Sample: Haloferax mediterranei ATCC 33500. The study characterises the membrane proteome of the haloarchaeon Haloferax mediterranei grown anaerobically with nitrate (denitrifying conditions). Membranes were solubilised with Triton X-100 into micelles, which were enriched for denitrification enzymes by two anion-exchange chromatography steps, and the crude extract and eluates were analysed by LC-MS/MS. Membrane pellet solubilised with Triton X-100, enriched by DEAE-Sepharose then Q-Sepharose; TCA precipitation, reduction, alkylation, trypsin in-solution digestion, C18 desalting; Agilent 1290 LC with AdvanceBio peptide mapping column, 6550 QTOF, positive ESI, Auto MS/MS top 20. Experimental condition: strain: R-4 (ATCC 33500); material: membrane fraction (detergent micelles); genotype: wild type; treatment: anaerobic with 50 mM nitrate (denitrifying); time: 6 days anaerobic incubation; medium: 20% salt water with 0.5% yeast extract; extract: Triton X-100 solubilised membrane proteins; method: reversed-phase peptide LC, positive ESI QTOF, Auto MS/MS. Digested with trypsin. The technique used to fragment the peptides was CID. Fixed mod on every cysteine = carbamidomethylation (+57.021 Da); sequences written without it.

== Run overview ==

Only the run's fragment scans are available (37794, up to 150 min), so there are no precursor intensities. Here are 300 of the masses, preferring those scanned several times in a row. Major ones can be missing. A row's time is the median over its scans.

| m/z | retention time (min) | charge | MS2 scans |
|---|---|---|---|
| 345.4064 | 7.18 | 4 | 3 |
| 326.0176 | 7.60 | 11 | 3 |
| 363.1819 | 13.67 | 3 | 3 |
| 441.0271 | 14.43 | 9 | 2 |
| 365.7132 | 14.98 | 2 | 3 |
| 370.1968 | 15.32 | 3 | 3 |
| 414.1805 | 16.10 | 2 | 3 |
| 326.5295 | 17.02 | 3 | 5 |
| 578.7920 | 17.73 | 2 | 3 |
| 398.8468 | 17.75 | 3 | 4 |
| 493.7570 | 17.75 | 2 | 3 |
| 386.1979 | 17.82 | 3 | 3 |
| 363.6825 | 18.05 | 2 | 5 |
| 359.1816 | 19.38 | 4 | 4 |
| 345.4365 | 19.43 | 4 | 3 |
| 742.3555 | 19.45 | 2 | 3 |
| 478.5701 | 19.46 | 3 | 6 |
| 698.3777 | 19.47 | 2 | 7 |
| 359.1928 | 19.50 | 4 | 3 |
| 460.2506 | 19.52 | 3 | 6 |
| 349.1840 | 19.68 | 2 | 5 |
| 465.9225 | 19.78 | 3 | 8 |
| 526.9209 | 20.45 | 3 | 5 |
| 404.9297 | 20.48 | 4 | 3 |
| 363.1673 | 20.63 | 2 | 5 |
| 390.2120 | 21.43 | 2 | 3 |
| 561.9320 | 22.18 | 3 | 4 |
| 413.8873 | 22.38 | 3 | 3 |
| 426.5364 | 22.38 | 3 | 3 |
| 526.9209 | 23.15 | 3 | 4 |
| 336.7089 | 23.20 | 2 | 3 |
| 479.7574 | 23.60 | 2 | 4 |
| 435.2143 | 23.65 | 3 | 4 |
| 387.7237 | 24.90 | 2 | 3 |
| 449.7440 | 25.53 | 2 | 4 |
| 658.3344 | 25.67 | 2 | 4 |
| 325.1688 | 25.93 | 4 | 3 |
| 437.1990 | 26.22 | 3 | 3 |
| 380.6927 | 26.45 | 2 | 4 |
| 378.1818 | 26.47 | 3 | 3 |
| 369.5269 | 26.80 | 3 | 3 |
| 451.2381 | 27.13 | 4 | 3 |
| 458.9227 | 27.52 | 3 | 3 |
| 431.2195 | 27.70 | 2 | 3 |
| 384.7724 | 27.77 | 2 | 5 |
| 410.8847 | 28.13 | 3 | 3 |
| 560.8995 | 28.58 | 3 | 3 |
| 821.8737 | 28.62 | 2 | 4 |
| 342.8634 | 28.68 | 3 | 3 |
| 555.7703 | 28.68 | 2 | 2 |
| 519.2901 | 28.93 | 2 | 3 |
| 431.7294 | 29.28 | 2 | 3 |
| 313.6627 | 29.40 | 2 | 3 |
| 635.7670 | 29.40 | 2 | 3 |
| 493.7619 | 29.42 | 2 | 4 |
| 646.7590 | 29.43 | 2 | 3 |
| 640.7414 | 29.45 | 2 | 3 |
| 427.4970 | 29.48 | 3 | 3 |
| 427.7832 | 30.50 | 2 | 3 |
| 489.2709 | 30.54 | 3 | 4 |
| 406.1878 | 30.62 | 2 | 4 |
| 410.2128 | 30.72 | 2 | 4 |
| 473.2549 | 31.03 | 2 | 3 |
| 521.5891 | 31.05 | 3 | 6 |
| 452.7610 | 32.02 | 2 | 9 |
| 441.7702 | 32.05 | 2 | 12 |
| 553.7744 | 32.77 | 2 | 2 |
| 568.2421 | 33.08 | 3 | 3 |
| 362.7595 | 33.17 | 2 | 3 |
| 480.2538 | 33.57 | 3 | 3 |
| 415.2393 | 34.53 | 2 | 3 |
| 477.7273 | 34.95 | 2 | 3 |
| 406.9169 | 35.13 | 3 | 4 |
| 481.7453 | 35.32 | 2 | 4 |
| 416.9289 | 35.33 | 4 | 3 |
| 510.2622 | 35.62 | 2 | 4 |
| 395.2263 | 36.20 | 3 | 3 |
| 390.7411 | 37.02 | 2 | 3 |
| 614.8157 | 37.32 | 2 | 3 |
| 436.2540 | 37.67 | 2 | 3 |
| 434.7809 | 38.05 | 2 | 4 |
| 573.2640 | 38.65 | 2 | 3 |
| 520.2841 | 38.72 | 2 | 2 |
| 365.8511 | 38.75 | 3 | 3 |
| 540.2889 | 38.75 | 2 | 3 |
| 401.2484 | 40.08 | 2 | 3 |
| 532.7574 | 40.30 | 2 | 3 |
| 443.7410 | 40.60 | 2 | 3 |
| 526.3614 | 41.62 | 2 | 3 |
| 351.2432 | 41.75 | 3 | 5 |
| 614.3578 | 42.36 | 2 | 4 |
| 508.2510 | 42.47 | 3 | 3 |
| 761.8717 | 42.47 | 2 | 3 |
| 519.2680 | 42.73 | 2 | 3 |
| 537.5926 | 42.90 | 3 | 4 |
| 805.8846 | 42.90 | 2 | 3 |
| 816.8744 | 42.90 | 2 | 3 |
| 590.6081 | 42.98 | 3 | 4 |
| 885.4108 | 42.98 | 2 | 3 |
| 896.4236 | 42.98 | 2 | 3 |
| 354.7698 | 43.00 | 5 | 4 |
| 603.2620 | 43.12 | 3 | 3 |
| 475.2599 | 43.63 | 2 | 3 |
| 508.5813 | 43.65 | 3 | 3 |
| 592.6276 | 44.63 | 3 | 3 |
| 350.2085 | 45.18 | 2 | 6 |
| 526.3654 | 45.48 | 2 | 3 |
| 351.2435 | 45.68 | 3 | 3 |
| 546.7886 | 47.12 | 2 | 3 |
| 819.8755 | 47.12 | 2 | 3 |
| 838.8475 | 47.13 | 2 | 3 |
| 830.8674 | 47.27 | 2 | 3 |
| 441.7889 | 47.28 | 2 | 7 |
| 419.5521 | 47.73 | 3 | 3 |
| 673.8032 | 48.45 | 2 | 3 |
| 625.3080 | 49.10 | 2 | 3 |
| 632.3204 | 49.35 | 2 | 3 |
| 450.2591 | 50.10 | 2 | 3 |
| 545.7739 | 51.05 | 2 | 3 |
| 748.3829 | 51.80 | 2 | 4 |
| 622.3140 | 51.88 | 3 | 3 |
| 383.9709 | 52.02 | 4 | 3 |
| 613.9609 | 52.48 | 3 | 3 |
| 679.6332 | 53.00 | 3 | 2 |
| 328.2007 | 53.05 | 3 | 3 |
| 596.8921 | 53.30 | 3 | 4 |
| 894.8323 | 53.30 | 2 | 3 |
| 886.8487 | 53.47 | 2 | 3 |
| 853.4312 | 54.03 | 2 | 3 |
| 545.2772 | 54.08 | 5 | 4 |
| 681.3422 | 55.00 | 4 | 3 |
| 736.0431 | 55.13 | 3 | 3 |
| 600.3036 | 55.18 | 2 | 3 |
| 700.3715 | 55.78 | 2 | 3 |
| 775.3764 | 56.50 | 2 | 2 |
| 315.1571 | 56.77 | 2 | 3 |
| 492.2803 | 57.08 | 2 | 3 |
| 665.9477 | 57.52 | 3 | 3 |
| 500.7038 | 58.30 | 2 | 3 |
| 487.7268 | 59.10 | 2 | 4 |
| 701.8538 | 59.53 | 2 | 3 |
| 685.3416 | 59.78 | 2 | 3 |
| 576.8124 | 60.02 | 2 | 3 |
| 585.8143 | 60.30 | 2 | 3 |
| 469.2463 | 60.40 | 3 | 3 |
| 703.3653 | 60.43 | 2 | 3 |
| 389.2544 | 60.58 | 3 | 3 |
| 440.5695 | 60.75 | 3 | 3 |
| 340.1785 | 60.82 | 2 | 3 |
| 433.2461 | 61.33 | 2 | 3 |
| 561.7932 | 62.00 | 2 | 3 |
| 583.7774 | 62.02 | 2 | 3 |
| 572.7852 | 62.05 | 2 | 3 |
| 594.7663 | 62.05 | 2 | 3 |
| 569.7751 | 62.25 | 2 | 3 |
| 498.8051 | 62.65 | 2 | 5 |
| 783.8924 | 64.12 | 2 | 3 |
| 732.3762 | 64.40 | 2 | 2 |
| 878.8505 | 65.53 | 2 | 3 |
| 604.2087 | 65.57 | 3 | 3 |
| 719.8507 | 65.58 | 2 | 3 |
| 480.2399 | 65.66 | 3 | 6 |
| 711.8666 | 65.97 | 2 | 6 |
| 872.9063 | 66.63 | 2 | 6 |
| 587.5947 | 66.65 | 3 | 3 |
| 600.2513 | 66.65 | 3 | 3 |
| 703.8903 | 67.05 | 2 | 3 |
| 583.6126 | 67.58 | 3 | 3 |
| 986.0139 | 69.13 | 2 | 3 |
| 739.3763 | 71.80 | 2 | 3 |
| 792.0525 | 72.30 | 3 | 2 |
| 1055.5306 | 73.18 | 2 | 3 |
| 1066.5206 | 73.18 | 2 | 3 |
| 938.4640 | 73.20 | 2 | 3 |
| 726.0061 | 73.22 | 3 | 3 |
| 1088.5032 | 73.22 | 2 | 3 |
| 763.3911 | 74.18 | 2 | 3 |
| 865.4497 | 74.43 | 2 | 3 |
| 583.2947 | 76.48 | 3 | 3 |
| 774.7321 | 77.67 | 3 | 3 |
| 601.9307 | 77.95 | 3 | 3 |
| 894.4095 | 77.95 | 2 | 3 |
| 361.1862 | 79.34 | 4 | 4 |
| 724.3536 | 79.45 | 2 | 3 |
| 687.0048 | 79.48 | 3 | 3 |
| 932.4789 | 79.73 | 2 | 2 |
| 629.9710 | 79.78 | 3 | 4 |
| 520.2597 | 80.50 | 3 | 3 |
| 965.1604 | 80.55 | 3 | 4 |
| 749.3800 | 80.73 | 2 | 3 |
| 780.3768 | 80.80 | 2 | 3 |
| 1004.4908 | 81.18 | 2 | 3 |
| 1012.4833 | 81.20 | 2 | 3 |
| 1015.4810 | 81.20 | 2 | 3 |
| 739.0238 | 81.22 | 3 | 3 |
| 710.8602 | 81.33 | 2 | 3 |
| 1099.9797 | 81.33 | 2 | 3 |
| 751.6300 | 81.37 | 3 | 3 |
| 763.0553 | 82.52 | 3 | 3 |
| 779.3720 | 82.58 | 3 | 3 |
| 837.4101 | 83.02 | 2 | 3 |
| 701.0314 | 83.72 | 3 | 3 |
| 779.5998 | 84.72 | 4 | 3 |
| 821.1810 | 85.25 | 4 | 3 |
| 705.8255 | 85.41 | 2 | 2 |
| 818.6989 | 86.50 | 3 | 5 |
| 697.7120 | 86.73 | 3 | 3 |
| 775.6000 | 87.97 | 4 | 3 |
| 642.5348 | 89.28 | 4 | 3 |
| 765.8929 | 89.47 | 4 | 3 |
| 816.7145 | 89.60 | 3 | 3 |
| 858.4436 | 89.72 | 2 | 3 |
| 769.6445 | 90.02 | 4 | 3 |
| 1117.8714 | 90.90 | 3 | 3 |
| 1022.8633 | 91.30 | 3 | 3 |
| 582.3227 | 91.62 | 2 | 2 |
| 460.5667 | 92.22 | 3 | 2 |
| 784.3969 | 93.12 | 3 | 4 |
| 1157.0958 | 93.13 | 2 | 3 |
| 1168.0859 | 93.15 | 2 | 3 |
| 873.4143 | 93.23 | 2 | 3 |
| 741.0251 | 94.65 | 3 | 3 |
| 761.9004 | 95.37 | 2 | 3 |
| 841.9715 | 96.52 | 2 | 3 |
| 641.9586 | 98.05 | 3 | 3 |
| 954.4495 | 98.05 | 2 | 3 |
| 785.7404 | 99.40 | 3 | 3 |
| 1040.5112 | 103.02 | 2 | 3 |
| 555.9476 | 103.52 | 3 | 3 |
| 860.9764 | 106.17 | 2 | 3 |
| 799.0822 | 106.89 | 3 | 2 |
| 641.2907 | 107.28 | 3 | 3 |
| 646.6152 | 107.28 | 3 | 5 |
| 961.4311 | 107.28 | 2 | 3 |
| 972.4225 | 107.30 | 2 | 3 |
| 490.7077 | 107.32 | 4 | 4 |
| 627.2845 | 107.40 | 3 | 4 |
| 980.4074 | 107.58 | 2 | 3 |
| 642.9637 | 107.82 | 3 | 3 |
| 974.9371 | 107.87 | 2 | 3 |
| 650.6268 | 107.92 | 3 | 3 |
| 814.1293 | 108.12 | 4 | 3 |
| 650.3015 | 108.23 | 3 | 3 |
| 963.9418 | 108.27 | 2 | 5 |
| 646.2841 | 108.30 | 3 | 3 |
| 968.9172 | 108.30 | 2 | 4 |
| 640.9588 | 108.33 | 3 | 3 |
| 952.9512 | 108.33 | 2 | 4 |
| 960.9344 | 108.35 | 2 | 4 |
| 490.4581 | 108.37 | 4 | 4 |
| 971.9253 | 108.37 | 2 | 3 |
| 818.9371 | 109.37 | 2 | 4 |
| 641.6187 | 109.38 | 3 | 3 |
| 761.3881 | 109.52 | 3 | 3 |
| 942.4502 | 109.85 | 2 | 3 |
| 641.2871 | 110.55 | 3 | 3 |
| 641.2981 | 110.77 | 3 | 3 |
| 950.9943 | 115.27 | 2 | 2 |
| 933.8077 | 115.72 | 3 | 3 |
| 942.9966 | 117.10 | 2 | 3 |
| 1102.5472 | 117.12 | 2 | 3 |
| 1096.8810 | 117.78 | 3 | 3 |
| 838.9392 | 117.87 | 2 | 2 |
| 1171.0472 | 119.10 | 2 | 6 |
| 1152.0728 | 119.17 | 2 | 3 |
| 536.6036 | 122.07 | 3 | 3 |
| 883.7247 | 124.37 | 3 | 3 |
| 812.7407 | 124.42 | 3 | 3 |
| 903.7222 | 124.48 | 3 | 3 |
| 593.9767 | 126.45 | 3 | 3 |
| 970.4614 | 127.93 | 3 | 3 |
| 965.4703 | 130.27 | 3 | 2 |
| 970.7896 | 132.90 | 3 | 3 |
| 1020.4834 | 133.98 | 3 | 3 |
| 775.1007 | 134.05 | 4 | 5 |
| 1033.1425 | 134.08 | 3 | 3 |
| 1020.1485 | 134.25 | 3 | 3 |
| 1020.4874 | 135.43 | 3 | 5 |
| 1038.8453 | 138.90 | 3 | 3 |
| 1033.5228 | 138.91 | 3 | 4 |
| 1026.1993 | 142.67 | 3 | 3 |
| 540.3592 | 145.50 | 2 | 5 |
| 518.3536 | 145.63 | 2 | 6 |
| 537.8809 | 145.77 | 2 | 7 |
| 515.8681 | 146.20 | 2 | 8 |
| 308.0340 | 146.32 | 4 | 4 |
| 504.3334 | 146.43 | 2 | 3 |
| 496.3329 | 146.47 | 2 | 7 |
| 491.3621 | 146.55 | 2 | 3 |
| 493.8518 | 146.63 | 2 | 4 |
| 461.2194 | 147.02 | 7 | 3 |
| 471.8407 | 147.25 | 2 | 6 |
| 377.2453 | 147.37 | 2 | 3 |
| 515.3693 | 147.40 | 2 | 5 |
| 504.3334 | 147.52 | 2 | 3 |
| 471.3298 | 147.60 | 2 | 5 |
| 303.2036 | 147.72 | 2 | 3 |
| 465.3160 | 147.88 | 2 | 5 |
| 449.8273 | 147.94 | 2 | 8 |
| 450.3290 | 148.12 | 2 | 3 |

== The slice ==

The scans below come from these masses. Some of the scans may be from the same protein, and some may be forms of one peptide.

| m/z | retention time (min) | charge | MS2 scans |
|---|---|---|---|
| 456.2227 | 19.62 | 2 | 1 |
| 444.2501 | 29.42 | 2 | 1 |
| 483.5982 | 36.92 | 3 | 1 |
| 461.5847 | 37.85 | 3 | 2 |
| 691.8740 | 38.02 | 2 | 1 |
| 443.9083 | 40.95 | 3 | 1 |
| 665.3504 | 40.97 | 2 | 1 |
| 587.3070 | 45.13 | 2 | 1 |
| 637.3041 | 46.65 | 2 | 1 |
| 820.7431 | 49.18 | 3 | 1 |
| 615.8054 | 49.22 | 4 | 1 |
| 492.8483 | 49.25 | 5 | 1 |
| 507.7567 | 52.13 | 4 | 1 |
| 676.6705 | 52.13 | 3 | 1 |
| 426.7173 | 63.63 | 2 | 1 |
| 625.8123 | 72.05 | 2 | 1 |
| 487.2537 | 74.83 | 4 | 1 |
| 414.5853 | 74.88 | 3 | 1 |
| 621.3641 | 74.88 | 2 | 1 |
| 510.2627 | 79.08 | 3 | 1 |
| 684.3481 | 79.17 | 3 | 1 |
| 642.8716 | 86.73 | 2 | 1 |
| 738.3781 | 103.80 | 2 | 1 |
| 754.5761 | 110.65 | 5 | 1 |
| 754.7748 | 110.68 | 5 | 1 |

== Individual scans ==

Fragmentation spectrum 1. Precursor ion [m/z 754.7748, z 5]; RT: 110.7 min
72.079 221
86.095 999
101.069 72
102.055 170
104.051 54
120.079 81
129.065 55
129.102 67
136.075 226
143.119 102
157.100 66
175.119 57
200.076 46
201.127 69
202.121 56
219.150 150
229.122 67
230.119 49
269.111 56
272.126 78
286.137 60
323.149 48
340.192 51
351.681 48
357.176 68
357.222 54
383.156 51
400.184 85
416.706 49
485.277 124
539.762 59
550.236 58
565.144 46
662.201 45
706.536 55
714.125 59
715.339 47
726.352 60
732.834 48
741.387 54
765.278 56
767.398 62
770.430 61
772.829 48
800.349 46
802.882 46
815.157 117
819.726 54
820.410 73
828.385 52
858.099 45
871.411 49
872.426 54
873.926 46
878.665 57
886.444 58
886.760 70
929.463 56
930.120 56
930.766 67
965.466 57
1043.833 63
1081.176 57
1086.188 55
Possible identities: unassigned

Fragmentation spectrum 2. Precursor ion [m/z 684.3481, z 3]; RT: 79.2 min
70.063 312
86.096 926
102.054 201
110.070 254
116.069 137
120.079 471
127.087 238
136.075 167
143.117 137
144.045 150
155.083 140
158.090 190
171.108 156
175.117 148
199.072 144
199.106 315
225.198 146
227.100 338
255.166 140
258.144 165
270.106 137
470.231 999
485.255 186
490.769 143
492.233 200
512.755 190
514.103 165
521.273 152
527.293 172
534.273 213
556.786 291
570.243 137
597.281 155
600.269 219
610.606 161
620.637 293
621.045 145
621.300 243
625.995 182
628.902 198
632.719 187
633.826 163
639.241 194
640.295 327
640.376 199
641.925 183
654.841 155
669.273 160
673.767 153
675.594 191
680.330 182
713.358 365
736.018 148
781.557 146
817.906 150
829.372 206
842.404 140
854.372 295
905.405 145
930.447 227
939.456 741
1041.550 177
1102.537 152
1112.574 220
Possible identities:
1. LLHYIK(carb)DDAPELDFYR (confidence 0.90)
Protein: Sulfatase N-terminal domain-containing protein (C439_12554, M0IST6)
Fragment ions: 70.063 -> imm(P); 86.096 -> imm(L/I); 102.054 -> imm(E); 110.070 -> imm(H); 120.079 -> imm(F); 136.075 -> imm(Y); 158.090 -> y1-NH3; 175.117 -> y1; 199.106 -> int PE-CO; 227.100 -> int PE; 470.231 -> y7 2+; 485.255 -> y3; 512.755 -> b8-NH3 2+; 521.273 -> b8 2+; 527.293 -> b4; 556.786 -> b9 2+; 600.269 -> y4; 640.376 -> b5; 713.358 -> y5; 842.404 -> y6; 930.447 -> b15-NH3 2+; 939.456 -> y7; 1041.550 -> b8; 1112.574 -> b9

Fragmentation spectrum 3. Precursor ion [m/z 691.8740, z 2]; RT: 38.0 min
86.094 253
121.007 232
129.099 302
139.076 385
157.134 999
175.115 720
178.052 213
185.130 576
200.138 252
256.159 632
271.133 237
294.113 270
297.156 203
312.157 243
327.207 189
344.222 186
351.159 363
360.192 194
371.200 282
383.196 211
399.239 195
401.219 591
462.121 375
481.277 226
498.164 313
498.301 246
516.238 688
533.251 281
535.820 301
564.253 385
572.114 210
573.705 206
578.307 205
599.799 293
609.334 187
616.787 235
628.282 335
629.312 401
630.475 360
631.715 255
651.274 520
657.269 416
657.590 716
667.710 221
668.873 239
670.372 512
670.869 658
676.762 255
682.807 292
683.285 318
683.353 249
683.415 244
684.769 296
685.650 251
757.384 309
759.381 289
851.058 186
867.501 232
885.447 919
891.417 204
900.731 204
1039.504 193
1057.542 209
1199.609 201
Possible identities:
1. AIAAK(carb)QQIDPER (confidence 0.90)
Protein: Sulfatase N-terminal domain-containing protein (C439_12554, M0IST6)
Fragment ions: 86.094 -> imm(L/I); 157.134 -> a2; 185.130 -> b2; 327.207 -> b4; 401.219 -> y3; 481.277 -> b5-NH3; 498.301 -> b5; 516.238 -> y4; 609.334 -> b6-NH3; 683.353 -> parent-NH3 2+; 757.384 -> y6; 867.501 -> b8; 885.447 -> y7; 1039.504 -> y8-NH3

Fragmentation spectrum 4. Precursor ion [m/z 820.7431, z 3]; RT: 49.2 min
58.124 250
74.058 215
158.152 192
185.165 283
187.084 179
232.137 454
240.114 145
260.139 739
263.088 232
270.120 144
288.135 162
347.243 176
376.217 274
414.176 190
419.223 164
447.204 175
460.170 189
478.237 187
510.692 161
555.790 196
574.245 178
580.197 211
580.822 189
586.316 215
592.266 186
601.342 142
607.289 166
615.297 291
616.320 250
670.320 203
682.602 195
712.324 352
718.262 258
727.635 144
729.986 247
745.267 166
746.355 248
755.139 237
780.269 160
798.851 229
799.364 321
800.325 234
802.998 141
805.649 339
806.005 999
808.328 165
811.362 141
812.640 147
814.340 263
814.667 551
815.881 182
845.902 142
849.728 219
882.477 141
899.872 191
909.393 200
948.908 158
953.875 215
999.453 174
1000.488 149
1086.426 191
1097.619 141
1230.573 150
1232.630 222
Possible identities:
1. LVIHYQQPHDPYAHEALSEGR (confidence 0.60)
Protein: Sulfatase N-terminal domain-containing protein (C439_12554, M0IST6), if the peptide is right
Fragment ions: 185.165 -> a2; 232.137 -> y2; 615.297 -> y11 2+; 616.320 -> b10 2+; 712.324 -> y18 3+; 882.477 -> b7; 999.453 -> y17 2+

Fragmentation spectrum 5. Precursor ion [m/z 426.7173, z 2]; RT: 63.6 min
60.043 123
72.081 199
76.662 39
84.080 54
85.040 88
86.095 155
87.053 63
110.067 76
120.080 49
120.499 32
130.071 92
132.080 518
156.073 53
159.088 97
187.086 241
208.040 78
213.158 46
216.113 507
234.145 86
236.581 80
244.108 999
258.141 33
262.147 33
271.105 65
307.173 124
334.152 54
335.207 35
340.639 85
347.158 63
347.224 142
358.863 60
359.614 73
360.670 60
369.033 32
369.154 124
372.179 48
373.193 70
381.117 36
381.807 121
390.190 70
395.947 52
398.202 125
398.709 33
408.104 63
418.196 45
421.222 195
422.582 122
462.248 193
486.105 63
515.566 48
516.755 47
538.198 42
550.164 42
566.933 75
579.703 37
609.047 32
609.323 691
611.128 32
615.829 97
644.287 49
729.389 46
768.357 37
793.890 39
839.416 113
Possible identities:
1. GWFDISK (confidence 0.98)
Protein: Sulfatase N-terminal domain-containing protein (C439_12554, M0IST6)
Fragment ions: 60.043 -> imm(S); 84.080 -> imm(K-NH3); 86.095 -> imm(L/I); 120.080 -> imm(F); 216.113 -> a2; 234.145 -> y2; 244.108 -> b2; 334.152 -> int WF; 347.224 -> y3; 398.202 -> y6 2+; 418.196 -> parent-NH3 2+; 462.248 -> y4; 609.323 -> y5

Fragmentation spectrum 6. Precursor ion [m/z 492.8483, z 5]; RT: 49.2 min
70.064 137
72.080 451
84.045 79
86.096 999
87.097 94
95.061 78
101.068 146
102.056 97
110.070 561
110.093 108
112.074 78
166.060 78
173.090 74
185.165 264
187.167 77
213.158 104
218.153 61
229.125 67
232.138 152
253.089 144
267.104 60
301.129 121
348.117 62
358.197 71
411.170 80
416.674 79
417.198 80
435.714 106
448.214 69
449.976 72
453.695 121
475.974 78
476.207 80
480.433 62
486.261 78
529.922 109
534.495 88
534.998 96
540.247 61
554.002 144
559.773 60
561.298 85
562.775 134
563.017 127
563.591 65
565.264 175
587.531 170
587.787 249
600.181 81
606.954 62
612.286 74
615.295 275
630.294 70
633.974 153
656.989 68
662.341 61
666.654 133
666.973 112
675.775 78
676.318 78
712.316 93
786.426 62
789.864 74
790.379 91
Possible identities:
1. LVIHYQQPHDPYAHEALSEGR (confidence 0.90)
Protein: Sulfatase N-terminal domain-containing protein (C439_12554, M0IST6)
Fragment ions: 70.064 -> imm(P); 72.080 -> imm(V); 84.045 -> imm(E-H2O); 86.096 -> imm(L/I); 102.056 -> imm(E); 110.070 -> imm(H); 185.165 -> a2; 213.158 -> b2; 232.138 -> y2; 301.129 -> int HY; 448.214 -> y4; 561.298 -> y5; 612.286 -> y16 3+; 615.295 -> y11 2+; 633.974 -> b16 3+; 712.316 -> y18 3+; 789.864 -> y14 2+

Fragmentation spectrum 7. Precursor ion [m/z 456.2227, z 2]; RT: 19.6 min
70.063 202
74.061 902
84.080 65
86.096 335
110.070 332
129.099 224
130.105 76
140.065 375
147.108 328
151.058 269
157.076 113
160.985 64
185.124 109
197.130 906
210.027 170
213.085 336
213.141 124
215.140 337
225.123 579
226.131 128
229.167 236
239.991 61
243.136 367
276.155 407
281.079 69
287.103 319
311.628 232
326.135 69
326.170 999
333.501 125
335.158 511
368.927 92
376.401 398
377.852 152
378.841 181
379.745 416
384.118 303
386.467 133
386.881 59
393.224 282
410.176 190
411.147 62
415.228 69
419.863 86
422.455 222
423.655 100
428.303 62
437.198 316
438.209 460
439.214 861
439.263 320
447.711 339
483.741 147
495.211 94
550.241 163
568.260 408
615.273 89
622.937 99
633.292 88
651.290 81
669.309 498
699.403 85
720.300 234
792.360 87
Possible identities:
1. ELTEYEK (confidence 0.90)
Protein: Sulfatase N-terminal domain-containing protein (C439_12554, M0IST6)
Fragment ions: 74.061 -> imm(T); 84.080 -> imm(K-NH3); 86.096 -> imm(L/I); 215.140 -> a2; 225.123 -> b2-H2O; 243.136 -> b2; 276.155 -> y2; 326.170 -> b3-H2O; 335.158 -> y5 2+; 439.214 -> y3; 447.711 -> parent-NH3 2+; 568.260 -> y4; 669.309 -> y5

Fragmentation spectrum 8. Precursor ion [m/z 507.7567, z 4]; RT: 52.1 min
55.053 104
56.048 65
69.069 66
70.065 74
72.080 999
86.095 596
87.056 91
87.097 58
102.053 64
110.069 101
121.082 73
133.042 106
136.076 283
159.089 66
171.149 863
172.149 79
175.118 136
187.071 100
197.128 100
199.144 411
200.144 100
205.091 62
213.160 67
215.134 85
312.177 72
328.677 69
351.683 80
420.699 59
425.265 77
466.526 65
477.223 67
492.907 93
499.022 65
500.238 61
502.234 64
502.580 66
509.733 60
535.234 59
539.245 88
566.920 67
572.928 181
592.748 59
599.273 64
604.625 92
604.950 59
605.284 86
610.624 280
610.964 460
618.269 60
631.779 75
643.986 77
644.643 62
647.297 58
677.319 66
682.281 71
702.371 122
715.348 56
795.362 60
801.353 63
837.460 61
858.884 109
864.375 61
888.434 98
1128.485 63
Possible identities:
1. VVITADHGEAFGEYNIHR (confidence 0.99)
Protein: Sulfatase N-terminal domain-containing protein (C439_12554, M0IST6)
Fragment ions: 72.080 -> imm(V); 86.095 -> imm(L/I); 87.056 -> imm(N); 102.053 -> imm(E); 110.069 -> imm(H); 136.076 -> imm(Y); 171.149 -> a2; 175.118 -> y1; 187.071 -> int AD; 199.144 -> b2; 213.160 -> int VI; 312.177 -> y2; 351.683 -> y5 2+; 425.265 -> y3; 477.223 -> y12 3+; 509.733 -> y8-NH3 2+; 539.245 -> y14 3+; 572.928 -> y15 3+; 610.624 -> y16 3+; 610.964 -> y16 3+ isotope; 702.371 -> y5; 715.348 -> y12 2+; 858.884 -> y15 2+; 888.434 -> y7

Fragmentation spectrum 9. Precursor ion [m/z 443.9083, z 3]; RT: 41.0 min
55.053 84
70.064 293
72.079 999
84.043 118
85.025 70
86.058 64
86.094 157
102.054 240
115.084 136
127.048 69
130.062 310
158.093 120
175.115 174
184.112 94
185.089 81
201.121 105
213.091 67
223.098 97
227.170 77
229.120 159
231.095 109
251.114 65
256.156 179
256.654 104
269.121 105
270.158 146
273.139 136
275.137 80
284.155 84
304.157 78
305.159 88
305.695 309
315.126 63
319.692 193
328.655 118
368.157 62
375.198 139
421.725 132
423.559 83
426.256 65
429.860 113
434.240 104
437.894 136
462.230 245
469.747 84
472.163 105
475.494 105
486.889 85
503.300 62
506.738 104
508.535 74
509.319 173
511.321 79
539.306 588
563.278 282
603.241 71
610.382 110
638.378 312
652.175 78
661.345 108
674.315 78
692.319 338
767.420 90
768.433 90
Possible identities:
1. RVPWVETSAER (confidence 0.90)
Protein: Sulfatase N-terminal domain-containing protein (C439_12554, M0IST6)
Fragment ions: 70.064 -> imm(P); 72.079 -> imm(V); 84.043 -> imm(E-H2O); 102.054 -> imm(E); 158.093 -> y1-NH3; 201.121 -> int VE-CO; 229.120 -> int VE; 231.095 -> int ET; 270.158 -> b4 2+; 273.139 -> y5-H2O 2+; 319.692 -> b5 2+; 375.198 -> y3; 437.894 -> parent-H2O 3+; 462.230 -> y4; 539.306 -> b4; 563.278 -> y5; 610.382 -> a5; 638.378 -> b5; 674.315 -> y6-H2O; 692.319 -> y6; 767.420 -> b6

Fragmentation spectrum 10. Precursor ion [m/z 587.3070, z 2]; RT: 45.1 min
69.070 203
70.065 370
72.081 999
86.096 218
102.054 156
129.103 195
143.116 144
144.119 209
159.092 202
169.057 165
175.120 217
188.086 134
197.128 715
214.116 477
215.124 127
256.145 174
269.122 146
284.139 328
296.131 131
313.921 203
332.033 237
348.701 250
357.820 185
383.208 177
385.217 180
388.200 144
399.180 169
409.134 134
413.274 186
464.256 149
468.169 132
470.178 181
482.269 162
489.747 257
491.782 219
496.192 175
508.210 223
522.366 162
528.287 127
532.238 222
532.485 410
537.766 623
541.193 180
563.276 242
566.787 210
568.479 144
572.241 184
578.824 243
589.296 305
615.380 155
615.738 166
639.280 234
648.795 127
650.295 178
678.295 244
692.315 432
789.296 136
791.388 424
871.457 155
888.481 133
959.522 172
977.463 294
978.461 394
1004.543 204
Against scan 9, this peptide measures about 156.10 Da lighter. The peaks in common include that scan's y5 and y6. Shifted by that mass: scan 9's b4 to 383.208 (b3 here), b5 to 482.269 (b4 here).
Possible identities:
1. VPWVETSAER (confidence 0.90)
Protein: Sulfatase N-terminal domain-containing protein (C439_12554, M0IST6)
Fragment ions: 70.065 -> imm(P); 72.081 -> imm(V); 102.054 -> imm(E); 159.092 -> imm(W); 175.120 -> y1; 197.128 -> b2; 383.208 -> b3; 482.269 -> b4; 537.766 -> y9 2+; 563.276 -> y5; 692.315 -> y6; 791.388 -> y7; 977.463 -> y8

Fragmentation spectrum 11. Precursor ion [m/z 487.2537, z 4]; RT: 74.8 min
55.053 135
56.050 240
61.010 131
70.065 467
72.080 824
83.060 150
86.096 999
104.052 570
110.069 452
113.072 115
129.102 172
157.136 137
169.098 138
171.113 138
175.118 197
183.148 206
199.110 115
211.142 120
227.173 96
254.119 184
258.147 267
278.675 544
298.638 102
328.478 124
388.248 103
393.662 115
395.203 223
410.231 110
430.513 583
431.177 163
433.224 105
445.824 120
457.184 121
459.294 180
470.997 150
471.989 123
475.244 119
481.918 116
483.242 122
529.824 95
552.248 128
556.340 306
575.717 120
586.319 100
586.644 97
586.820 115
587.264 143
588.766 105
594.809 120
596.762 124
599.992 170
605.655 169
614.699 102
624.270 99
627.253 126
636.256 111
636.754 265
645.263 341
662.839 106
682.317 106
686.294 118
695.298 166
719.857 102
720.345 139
Possible identities:
1. MGTKDEILDHLANLGYR (confidence 0.35)
Protein: Sulfatase N-terminal domain-containing protein (C439_12554, M0IST6), if the peptide is right
Fragment ions: 86.096 -> imm(L/I); 104.052 -> imm(M); 110.069 -> imm(H); 175.118 -> y1; 395.203 -> y3; 586.319 -> y10 2+; 586.644 -> y15 3+; 586.820 -> y10 2+ isotope; 605.655 -> y16 3+; 645.263 -> b6-NH3; 662.839 -> b12 2+; 719.857 -> b13 2+

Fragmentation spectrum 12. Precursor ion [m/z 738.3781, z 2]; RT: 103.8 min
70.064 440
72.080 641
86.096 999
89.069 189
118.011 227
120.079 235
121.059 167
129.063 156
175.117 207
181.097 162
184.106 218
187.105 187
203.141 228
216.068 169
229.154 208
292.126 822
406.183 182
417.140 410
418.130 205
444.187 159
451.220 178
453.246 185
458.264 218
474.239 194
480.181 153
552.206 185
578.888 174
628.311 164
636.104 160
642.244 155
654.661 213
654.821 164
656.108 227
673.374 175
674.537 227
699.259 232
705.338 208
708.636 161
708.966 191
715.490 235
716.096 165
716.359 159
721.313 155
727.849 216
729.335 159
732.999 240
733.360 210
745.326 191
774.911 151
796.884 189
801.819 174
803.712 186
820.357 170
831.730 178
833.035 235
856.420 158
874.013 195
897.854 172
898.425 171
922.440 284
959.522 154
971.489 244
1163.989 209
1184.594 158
Possible identities:
1. DWDVLIVLDACR isolated at M+1 (confidence 0.45)
Protein: Sulfatase N-terminal domain-containing protein (C439_12554, M0IST6), if the peptide is right
Fragment ions: 72.080 -> imm(V); 86.096 -> imm(L/I); 175.117 -> y1; 406.183 -> y3; 417.140 -> b3; 733.360 -> y6; 959.522 -> y8

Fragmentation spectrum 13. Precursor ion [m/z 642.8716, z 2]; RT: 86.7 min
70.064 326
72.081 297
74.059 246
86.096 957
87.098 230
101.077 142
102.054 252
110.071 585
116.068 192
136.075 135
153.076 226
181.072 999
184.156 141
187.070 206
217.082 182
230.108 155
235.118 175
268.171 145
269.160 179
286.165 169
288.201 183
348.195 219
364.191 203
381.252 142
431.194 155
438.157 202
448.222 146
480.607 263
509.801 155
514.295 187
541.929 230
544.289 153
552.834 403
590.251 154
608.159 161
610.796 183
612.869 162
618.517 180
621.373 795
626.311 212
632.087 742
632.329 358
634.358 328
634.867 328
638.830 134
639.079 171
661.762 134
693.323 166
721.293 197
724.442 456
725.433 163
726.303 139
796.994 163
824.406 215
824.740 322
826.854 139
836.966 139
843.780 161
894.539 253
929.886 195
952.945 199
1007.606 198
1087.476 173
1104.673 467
Possible identities:
1. (carb)-HPLGIPIPELR (confidence 0.90)
Protein: Sulfatase N-terminal domain-containing protein (C439_12554, M0IST6)
Fragment ions: 70.064 -> imm(P); 86.096 -> imm(L/I); 87.098 -> imm(L/I) isotope; 102.054 -> imm(E); 110.071 -> imm(H); 153.076 -> a1; 181.072 -> b1; 288.201 -> y2; 448.222 -> b4; 514.295 -> y4; 552.834 -> y10 2+; 634.358 -> parent-NH3 2+; 724.442 -> y6; 894.539 -> y8; 1007.606 -> y9; 1104.673 -> y10

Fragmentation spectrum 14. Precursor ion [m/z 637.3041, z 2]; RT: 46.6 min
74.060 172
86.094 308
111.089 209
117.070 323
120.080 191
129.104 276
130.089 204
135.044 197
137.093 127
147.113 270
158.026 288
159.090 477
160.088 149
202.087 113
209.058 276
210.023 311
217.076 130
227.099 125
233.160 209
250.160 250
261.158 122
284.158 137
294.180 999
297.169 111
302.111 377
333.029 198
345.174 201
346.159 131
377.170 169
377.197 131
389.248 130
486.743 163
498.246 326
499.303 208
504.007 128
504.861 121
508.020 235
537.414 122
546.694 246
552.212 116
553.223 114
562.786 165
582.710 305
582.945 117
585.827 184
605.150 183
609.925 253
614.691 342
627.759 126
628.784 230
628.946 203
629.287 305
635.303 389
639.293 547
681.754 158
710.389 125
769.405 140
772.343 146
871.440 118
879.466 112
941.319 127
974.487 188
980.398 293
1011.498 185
Possible identities:
1. WDTVHPEDFK (confidence 0.90)
Protein: Sulfatase N-terminal domain-containing protein (C439_12554, M0IST6)
Fragment ions: 74.060 -> imm(T); 120.080 -> imm(F); 129.104 -> y1-H2O; 147.113 -> y1; 159.090 -> imm(W); 294.180 -> y2; 302.111 -> b2; 486.743 -> y8 2+; 628.784 -> parent-NH3 2+; 629.287 -> parent-NH3 2+ isotope; 635.303 -> y5; 639.293 -> b5; 871.440 -> y7; 980.398 -> b8

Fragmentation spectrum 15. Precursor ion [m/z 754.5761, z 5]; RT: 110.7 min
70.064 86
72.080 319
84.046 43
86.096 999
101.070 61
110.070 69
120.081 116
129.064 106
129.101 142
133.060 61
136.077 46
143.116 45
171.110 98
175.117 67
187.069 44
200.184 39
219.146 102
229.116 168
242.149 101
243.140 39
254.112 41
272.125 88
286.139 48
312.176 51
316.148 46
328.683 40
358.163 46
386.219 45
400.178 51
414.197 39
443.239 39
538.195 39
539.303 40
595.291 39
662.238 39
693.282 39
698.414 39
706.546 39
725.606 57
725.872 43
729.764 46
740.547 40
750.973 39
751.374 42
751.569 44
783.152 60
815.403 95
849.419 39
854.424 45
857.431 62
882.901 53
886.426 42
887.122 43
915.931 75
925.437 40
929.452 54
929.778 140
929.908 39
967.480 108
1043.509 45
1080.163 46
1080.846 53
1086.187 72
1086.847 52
Possible identities:
1. AGLDGVEDLLESIDADKVVITADHGEAFGEYNIHR (confidence 0.90)
Protein: Sulfatase N-terminal domain-containing protein (C439_12554, M0IST6)
Fragment ions: 72.080 -> imm(V); 86.096 -> imm(L/I); 101.070 -> a2; 110.070 -> imm(H); 120.081 -> imm(F); 129.064 -> b2; 136.077 -> imm(Y); 143.116 -> int GL-CO; 171.110 -> int GL; 175.117 -> y1; 187.069 -> int DA; 229.116 -> int LD; 242.149 -> b3; 272.125 -> int DGV; 286.139 -> int GLD; 312.176 -> y2; 316.148 -> int SID; 414.197 -> b5; 539.303 -> y4; 750.973 -> parent-H2O 5+; 857.431 -> y23 3+; 886.426 -> y24 3+; 929.452 -> y25 3+; 1086.187 -> y29 3+

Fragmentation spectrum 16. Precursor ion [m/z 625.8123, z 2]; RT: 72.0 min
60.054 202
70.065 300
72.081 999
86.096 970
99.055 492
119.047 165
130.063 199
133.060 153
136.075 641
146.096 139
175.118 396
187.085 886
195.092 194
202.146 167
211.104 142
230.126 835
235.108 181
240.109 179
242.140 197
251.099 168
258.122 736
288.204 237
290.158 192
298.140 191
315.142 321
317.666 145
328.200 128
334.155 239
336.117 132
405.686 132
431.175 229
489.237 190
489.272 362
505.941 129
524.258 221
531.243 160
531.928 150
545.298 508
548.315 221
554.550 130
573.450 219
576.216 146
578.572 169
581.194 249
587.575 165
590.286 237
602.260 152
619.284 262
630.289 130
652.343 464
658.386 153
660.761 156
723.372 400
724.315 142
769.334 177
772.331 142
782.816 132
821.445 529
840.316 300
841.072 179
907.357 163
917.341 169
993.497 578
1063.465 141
Possible identities:
1. AWGDYIQELR (confidence 0.99)
Protein: Sulfatase N-terminal domain-containing protein (C439_12554, M0IST6)
Fragment ions: 86.096 -> imm(L/I); 136.075 -> imm(Y); 175.118 -> y1; 230.126 -> a2; 240.109 -> b2-H2O; 258.122 -> b2; 288.204 -> y2; 315.142 -> b3; 336.117 -> int GDY; 545.298 -> y4; 590.286 -> y9 2+; 658.386 -> y5; 821.445 -> y6; 993.497 -> y8

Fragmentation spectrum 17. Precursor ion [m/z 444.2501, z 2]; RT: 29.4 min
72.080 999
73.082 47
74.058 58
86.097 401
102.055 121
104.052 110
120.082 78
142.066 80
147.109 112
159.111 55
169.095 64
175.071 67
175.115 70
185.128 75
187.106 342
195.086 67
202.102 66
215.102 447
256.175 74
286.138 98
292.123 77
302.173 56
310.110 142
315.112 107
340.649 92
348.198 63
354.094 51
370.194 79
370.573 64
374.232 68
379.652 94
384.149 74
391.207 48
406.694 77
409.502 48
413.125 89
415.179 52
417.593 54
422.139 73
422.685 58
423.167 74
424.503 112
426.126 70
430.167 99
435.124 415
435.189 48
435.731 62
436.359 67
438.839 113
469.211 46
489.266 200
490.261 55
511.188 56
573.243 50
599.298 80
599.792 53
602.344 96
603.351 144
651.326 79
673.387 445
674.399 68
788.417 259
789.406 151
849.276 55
Possible identities:
1. VDALDQVK (confidence 0.95)
Protein: Sulfatase N-terminal domain-containing protein (C439_12554, M0IST6)
Fragment ions: 72.080 -> imm(V); 73.082 -> imm(V) isotope; 86.097 -> imm(L/I); 185.128 -> int AL; 187.106 -> a2; 215.102 -> b2; 286.138 -> b3; 415.179 -> int DALD; 435.731 -> parent-NH3 2+; 489.266 -> y4; 602.344 -> y5; 673.387 -> y6; 788.417 -> y7

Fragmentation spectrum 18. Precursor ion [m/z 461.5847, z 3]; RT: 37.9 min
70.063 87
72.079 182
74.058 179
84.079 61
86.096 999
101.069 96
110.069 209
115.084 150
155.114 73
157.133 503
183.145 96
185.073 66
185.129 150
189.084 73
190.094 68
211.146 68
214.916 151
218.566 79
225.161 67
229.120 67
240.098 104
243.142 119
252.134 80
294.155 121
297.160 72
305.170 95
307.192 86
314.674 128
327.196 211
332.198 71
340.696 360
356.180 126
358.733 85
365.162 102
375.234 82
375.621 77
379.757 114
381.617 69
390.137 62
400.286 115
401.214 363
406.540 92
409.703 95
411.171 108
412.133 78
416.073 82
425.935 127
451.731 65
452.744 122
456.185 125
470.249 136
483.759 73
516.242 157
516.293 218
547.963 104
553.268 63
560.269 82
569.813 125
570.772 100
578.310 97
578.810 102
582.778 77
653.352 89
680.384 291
Possible identities:
1. AIAAK(carb)QQIDPER (confidence 0.30)
Protein: Sulfatase N-terminal domain-containing protein (C439_12554, M0IST6), if the peptide is right
Fragment ions: 70.063 -> imm(P); 86.096 -> imm(L/I); 157.133 -> a2; 185.129 -> b2; 305.170 -> b6-NH3 2+; 401.214 -> y3; 516.242 -> y4

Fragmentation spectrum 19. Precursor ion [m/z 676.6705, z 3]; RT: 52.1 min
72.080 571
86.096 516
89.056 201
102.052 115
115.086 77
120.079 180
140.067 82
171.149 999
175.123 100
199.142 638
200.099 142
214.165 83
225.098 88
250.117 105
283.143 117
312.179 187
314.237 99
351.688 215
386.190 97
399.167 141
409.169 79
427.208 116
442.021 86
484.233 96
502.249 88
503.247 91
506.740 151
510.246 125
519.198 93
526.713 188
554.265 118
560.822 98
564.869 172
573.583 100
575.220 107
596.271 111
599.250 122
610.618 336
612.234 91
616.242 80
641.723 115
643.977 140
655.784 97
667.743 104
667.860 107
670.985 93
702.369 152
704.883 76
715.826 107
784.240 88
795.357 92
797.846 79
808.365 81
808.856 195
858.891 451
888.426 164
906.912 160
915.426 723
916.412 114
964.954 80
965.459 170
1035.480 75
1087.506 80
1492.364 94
The same neutral mass as scan 8, in a different charge state and at about the same time. The peaks in common include that scan's b2, y2, y5, y5 2+, y7, y15 2+ and y16 3+.
Possible identities:
1. VVITADHGEAFGEYNIHR (confidence 0.90)
Protein: Sulfatase N-terminal domain-containing protein (C439_12554, M0IST6)
Fragment ions: 72.080 -> imm(V); 86.096 -> imm(L/I); 120.079 -> imm(F); 171.149 -> a2; 199.142 -> b2; 312.179 -> y2; 351.688 -> y5 2+; 610.618 -> y16 3+; 670.985 -> parent-NH3 3+; 702.369 -> y5; 808.365 -> y14 2+; 858.891 -> y15 2+; 888.426 -> y7; 906.912 -> y16-NH3 2+; 915.426 -> y16 2+; 964.954 -> y17 2+; 965.459 -> y17 2+ isotope; 1035.480 -> y8

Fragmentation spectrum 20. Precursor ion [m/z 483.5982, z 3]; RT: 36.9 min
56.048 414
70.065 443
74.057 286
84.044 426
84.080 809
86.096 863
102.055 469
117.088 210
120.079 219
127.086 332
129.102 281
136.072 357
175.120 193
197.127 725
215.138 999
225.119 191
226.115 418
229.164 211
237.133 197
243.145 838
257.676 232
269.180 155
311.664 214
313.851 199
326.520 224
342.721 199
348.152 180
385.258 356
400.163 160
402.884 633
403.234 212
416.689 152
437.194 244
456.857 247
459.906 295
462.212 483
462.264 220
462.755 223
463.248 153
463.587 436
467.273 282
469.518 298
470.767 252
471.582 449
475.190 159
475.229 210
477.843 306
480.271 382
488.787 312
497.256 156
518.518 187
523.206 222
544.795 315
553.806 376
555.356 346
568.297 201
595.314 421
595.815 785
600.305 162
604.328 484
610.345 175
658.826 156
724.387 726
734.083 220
Possible identities: unassigned

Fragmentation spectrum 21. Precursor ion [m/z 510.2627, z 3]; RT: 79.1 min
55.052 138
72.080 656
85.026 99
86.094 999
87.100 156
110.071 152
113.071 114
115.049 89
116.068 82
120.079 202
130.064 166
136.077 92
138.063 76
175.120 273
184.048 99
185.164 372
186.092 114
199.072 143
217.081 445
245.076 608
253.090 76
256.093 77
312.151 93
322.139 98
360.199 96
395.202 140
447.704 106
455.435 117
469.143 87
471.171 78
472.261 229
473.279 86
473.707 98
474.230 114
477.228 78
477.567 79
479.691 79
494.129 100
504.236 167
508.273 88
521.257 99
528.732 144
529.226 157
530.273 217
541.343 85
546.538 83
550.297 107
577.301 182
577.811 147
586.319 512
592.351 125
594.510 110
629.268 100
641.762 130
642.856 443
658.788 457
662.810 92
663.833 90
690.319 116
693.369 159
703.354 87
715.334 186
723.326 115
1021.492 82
Possible identities:
1. DEILDHLANLGYR (confidence 0.99)
Protein: Sulfatase N-terminal domain-containing protein (C439_12554, M0IST6)
Fragment ions: 86.094 -> imm(L/I); 110.071 -> imm(H); 136.077 -> imm(Y); 175.120 -> y1; 217.081 -> a2; 245.076 -> b2; 395.202 -> y3; 472.261 -> y8 2+; 521.257 -> y9-NH3 2+; 577.301 -> y10-H2O 2+; 586.319 -> y10 2+; 642.856 -> y11 2+; 693.369 -> y6; 723.326 -> b6; 1021.492 -> b9

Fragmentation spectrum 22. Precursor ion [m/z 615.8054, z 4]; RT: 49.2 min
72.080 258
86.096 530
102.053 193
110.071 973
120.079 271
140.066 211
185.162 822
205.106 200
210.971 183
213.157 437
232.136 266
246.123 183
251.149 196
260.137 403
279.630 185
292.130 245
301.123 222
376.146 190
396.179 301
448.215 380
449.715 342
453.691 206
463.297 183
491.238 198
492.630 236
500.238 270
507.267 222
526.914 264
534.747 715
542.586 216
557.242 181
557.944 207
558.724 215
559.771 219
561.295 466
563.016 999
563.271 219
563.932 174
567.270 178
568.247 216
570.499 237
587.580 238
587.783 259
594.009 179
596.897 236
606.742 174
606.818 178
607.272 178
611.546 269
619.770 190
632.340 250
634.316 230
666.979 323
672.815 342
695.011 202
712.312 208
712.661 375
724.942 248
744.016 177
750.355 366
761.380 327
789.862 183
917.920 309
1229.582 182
Same neutral mass as scan 6, in a different charge state and at about the same time. Shared peaks include scan 6's b2, y2, y4, y5, y14 2+ and y18 3+.
Possible identities:
1. LVIHYQQPHDPYAHEALSEGR (confidence 0.99)
Protein: Sulfatase N-terminal domain-containing protein (C439_12554, M0IST6)
Fragment ions: 72.080 -> imm(V); 86.096 -> imm(L/I); 102.053 -> imm(E); 110.071 -> imm(H); 185.162 -> a2; 213.157 -> b2; 232.136 -> y2; 376.146 -> int DPY; 448.215 -> y4; 449.715 -> y8 2+; 463.297 -> b4; 526.914 -> y14 3+; 557.242 -> int HYQQ; 561.295 -> y5; 567.270 -> b14 3+; 611.546 -> parent-NH3 4+; 632.340 -> y6; 672.815 -> y12 2+; 712.312 -> y18 3+; 761.380 -> y7; 789.862 -> y14 2+; 917.920 -> y16 2+; 1229.582 -> y11

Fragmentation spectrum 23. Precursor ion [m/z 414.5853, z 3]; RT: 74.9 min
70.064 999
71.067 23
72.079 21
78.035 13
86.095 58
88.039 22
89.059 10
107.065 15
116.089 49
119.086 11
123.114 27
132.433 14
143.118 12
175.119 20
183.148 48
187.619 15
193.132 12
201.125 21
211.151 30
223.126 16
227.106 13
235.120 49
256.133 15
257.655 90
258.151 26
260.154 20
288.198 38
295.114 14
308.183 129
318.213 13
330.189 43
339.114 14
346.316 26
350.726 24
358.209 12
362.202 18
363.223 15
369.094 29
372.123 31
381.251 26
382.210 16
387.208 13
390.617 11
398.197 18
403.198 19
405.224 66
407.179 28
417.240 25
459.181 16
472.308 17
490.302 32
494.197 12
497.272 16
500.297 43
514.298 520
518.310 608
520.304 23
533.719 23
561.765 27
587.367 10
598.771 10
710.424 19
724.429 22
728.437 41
Compared with scan 13, the neutral mass is about 42.99 Da lighter. Recurring here: that scan's y2, y4 and y6. Moved by the same mass: that scan's b4 to 405.224.
Possible identities:
1. HPLGIPIPELR (confidence 0.99)
Protein: Sulfatase N-terminal domain-containing protein (C439_12554, M0IST6)
Fragment ions: 70.064 -> imm(P); 71.067 -> imm(P) isotope; 86.095 -> imm(L/I); 175.119 -> y1; 235.120 -> b2; 257.655 -> y4 2+; 288.198 -> y2; 308.183 -> b6 2+; 330.189 -> b3-H2O; 381.251 -> int PLGI; 387.208 -> b4-H2O; 405.224 -> b4; 417.240 -> y3; 497.272 -> y4-NH3; 500.297 -> b5-H2O; 514.298 -> y4; 518.310 -> b5; 710.424 -> b7-H2O; 724.429 -> y6; 728.437 -> b7

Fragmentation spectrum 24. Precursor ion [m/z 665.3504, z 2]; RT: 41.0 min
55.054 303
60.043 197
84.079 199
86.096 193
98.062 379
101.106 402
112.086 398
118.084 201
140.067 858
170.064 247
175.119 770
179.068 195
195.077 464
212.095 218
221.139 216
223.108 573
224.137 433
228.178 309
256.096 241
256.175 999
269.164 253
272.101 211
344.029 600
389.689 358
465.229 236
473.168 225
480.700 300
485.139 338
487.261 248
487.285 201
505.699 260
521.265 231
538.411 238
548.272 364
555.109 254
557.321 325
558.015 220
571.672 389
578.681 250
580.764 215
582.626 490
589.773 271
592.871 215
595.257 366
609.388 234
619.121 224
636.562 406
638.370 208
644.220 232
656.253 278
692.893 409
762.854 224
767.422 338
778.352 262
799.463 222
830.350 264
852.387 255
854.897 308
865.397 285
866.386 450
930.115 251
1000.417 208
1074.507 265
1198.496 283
Possible identities:
1. RVPWVETSAER (confidence 0.90)
Protein: Sulfatase N-terminal domain-containing protein (C439_12554, M0IST6)
Fragment ions: 60.043 -> imm(S); 112.086 -> imm(R-NH3); 175.119 -> y1; 228.178 -> a2; 256.175 -> b2; 638.370 -> b5; 767.422 -> b6; 1074.507 -> y9

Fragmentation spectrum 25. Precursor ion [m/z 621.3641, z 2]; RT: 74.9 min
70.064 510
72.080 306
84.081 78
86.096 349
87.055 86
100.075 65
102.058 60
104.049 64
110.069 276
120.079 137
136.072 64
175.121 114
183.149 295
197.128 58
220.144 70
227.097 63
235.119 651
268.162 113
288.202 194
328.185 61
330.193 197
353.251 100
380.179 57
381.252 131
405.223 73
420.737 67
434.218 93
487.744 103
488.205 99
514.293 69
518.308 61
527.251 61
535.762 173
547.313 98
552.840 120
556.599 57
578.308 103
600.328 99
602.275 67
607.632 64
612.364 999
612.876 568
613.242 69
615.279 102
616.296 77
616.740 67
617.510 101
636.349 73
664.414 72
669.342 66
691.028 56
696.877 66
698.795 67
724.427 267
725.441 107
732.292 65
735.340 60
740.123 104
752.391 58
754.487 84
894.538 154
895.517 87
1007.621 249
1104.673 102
Same neutral mass as scan 23, at another charge and at about the same time. The peaks in common include scan 23's b2, b4, b5, y1, y2, y4 and y6.
Possible identities:
1. HPLGIPIPELR (confidence 0.90)
Protein: Sulfatase N-terminal domain-containing protein (C439_12554, M0IST6)
Fragment ions: 70.064 -> imm(P); 86.096 -> imm(L/I); 110.069 -> imm(H); 175.121 -> y1; 235.119 -> b2; 268.162 -> int PLG; 288.202 -> y2; 330.193 -> b3-H2O; 405.223 -> b4; 514.293 -> y4; 518.308 -> b5; 552.840 -> y10 2+; 612.364 -> parent-H2O 2+; 724.427 -> y6; 894.538 -> y8; 1007.621 -> y9; 1104.673 -> y10

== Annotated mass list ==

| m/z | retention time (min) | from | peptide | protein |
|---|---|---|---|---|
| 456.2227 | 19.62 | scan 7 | ELTEYEK | Sulfatase N-terminal domain-containing protein (M0IST6) |
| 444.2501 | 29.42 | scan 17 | VDALDQVK | Sulfatase N-terminal domain-containing protein (M0IST6) |
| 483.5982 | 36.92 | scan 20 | unlabelled | - |
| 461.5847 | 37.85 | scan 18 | AIAAK(carb)QQIDPER (only a guess) | Sulfatase N-terminal domain-containing protein (M0IST6), if the peptide is right |
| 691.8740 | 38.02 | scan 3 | AIAAK(carb)QQIDPER | Sulfatase N-terminal domain-containing protein (M0IST6) |
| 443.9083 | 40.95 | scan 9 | RVPWVETSAER | Sulfatase N-terminal domain-containing protein (M0IST6) |
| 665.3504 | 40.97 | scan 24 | RVPWVETSAER | Sulfatase N-terminal domain-containing protein (M0IST6) |
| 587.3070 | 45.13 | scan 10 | VPWVETSAER | Sulfatase N-terminal domain-containing protein (M0IST6) |
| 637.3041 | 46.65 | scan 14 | WDTVHPEDFK | Sulfatase N-terminal domain-containing protein (M0IST6) |
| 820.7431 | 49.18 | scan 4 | LVIHYQQPHDPYAHEALSEGR (uncertain) | Sulfatase N-terminal domain-containing protein (M0IST6), if the peptide is right |
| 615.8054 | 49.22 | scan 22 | LVIHYQQPHDPYAHEALSEGR | Sulfatase N-terminal domain-containing protein (M0IST6) |
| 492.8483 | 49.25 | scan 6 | LVIHYQQPHDPYAHEALSEGR | Sulfatase N-terminal domain-containing protein (M0IST6) |
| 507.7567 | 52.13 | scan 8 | VVITADHGEAFGEYNIHR | Sulfatase N-terminal domain-containing protein (M0IST6) |
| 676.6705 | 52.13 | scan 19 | VVITADHGEAFGEYNIHR | Sulfatase N-terminal domain-containing protein (M0IST6) |
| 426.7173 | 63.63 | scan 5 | GWFDISK | Sulfatase N-terminal domain-containing protein (M0IST6) |
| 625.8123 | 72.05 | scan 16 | AWGDYIQELR | Sulfatase N-terminal domain-containing protein (M0IST6) |
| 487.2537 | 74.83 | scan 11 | MGTKDEILDHLANLGYR (only a guess) | Sulfatase N-terminal domain-containing protein (M0IST6), if the peptide is right |
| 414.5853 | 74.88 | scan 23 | HPLGIPIPELR | Sulfatase N-terminal domain-containing protein (M0IST6) |
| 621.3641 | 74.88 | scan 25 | HPLGIPIPELR | Sulfatase N-terminal domain-containing protein (M0IST6) |
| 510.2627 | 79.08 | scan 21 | DEILDHLANLGYR | Sulfatase N-terminal domain-containing protein (M0IST6) |
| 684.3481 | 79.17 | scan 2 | LLHYIK(carb)DDAPELDFYR | Sulfatase N-terminal domain-containing protein (M0IST6) |
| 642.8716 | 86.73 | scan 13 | (carb)-HPLGIPIPELR | Sulfatase N-terminal domain-containing protein (M0IST6) |
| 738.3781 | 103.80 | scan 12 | DWDVLIVLDACR isolated at M+1 (only a guess) | Sulfatase N-terminal domain-containing protein (M0IST6), if the peptide is right |
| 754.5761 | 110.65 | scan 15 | AGLDGVEDLLESIDADKVVITADHGEAFGEYNIHR | Sulfatase N-terminal domain-containing protein (M0IST6) |
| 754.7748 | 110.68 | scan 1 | unlabelled | - |

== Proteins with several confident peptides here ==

- Scans 2, 3, 5, 6, 7, 8, 9, 10, 13, 14, 15, 16, 17, 19, 21, 22, 23, 24 and 25: 14 peptides of Sulfatase N-terminal domain-containing protein (C439_12554, M0IST6). These scans cover residues 45-52, 114-146, 157-196, 212-278 and 297-309 of its 309 residues. Scans 4, 11, 12 and 18 may belong here too.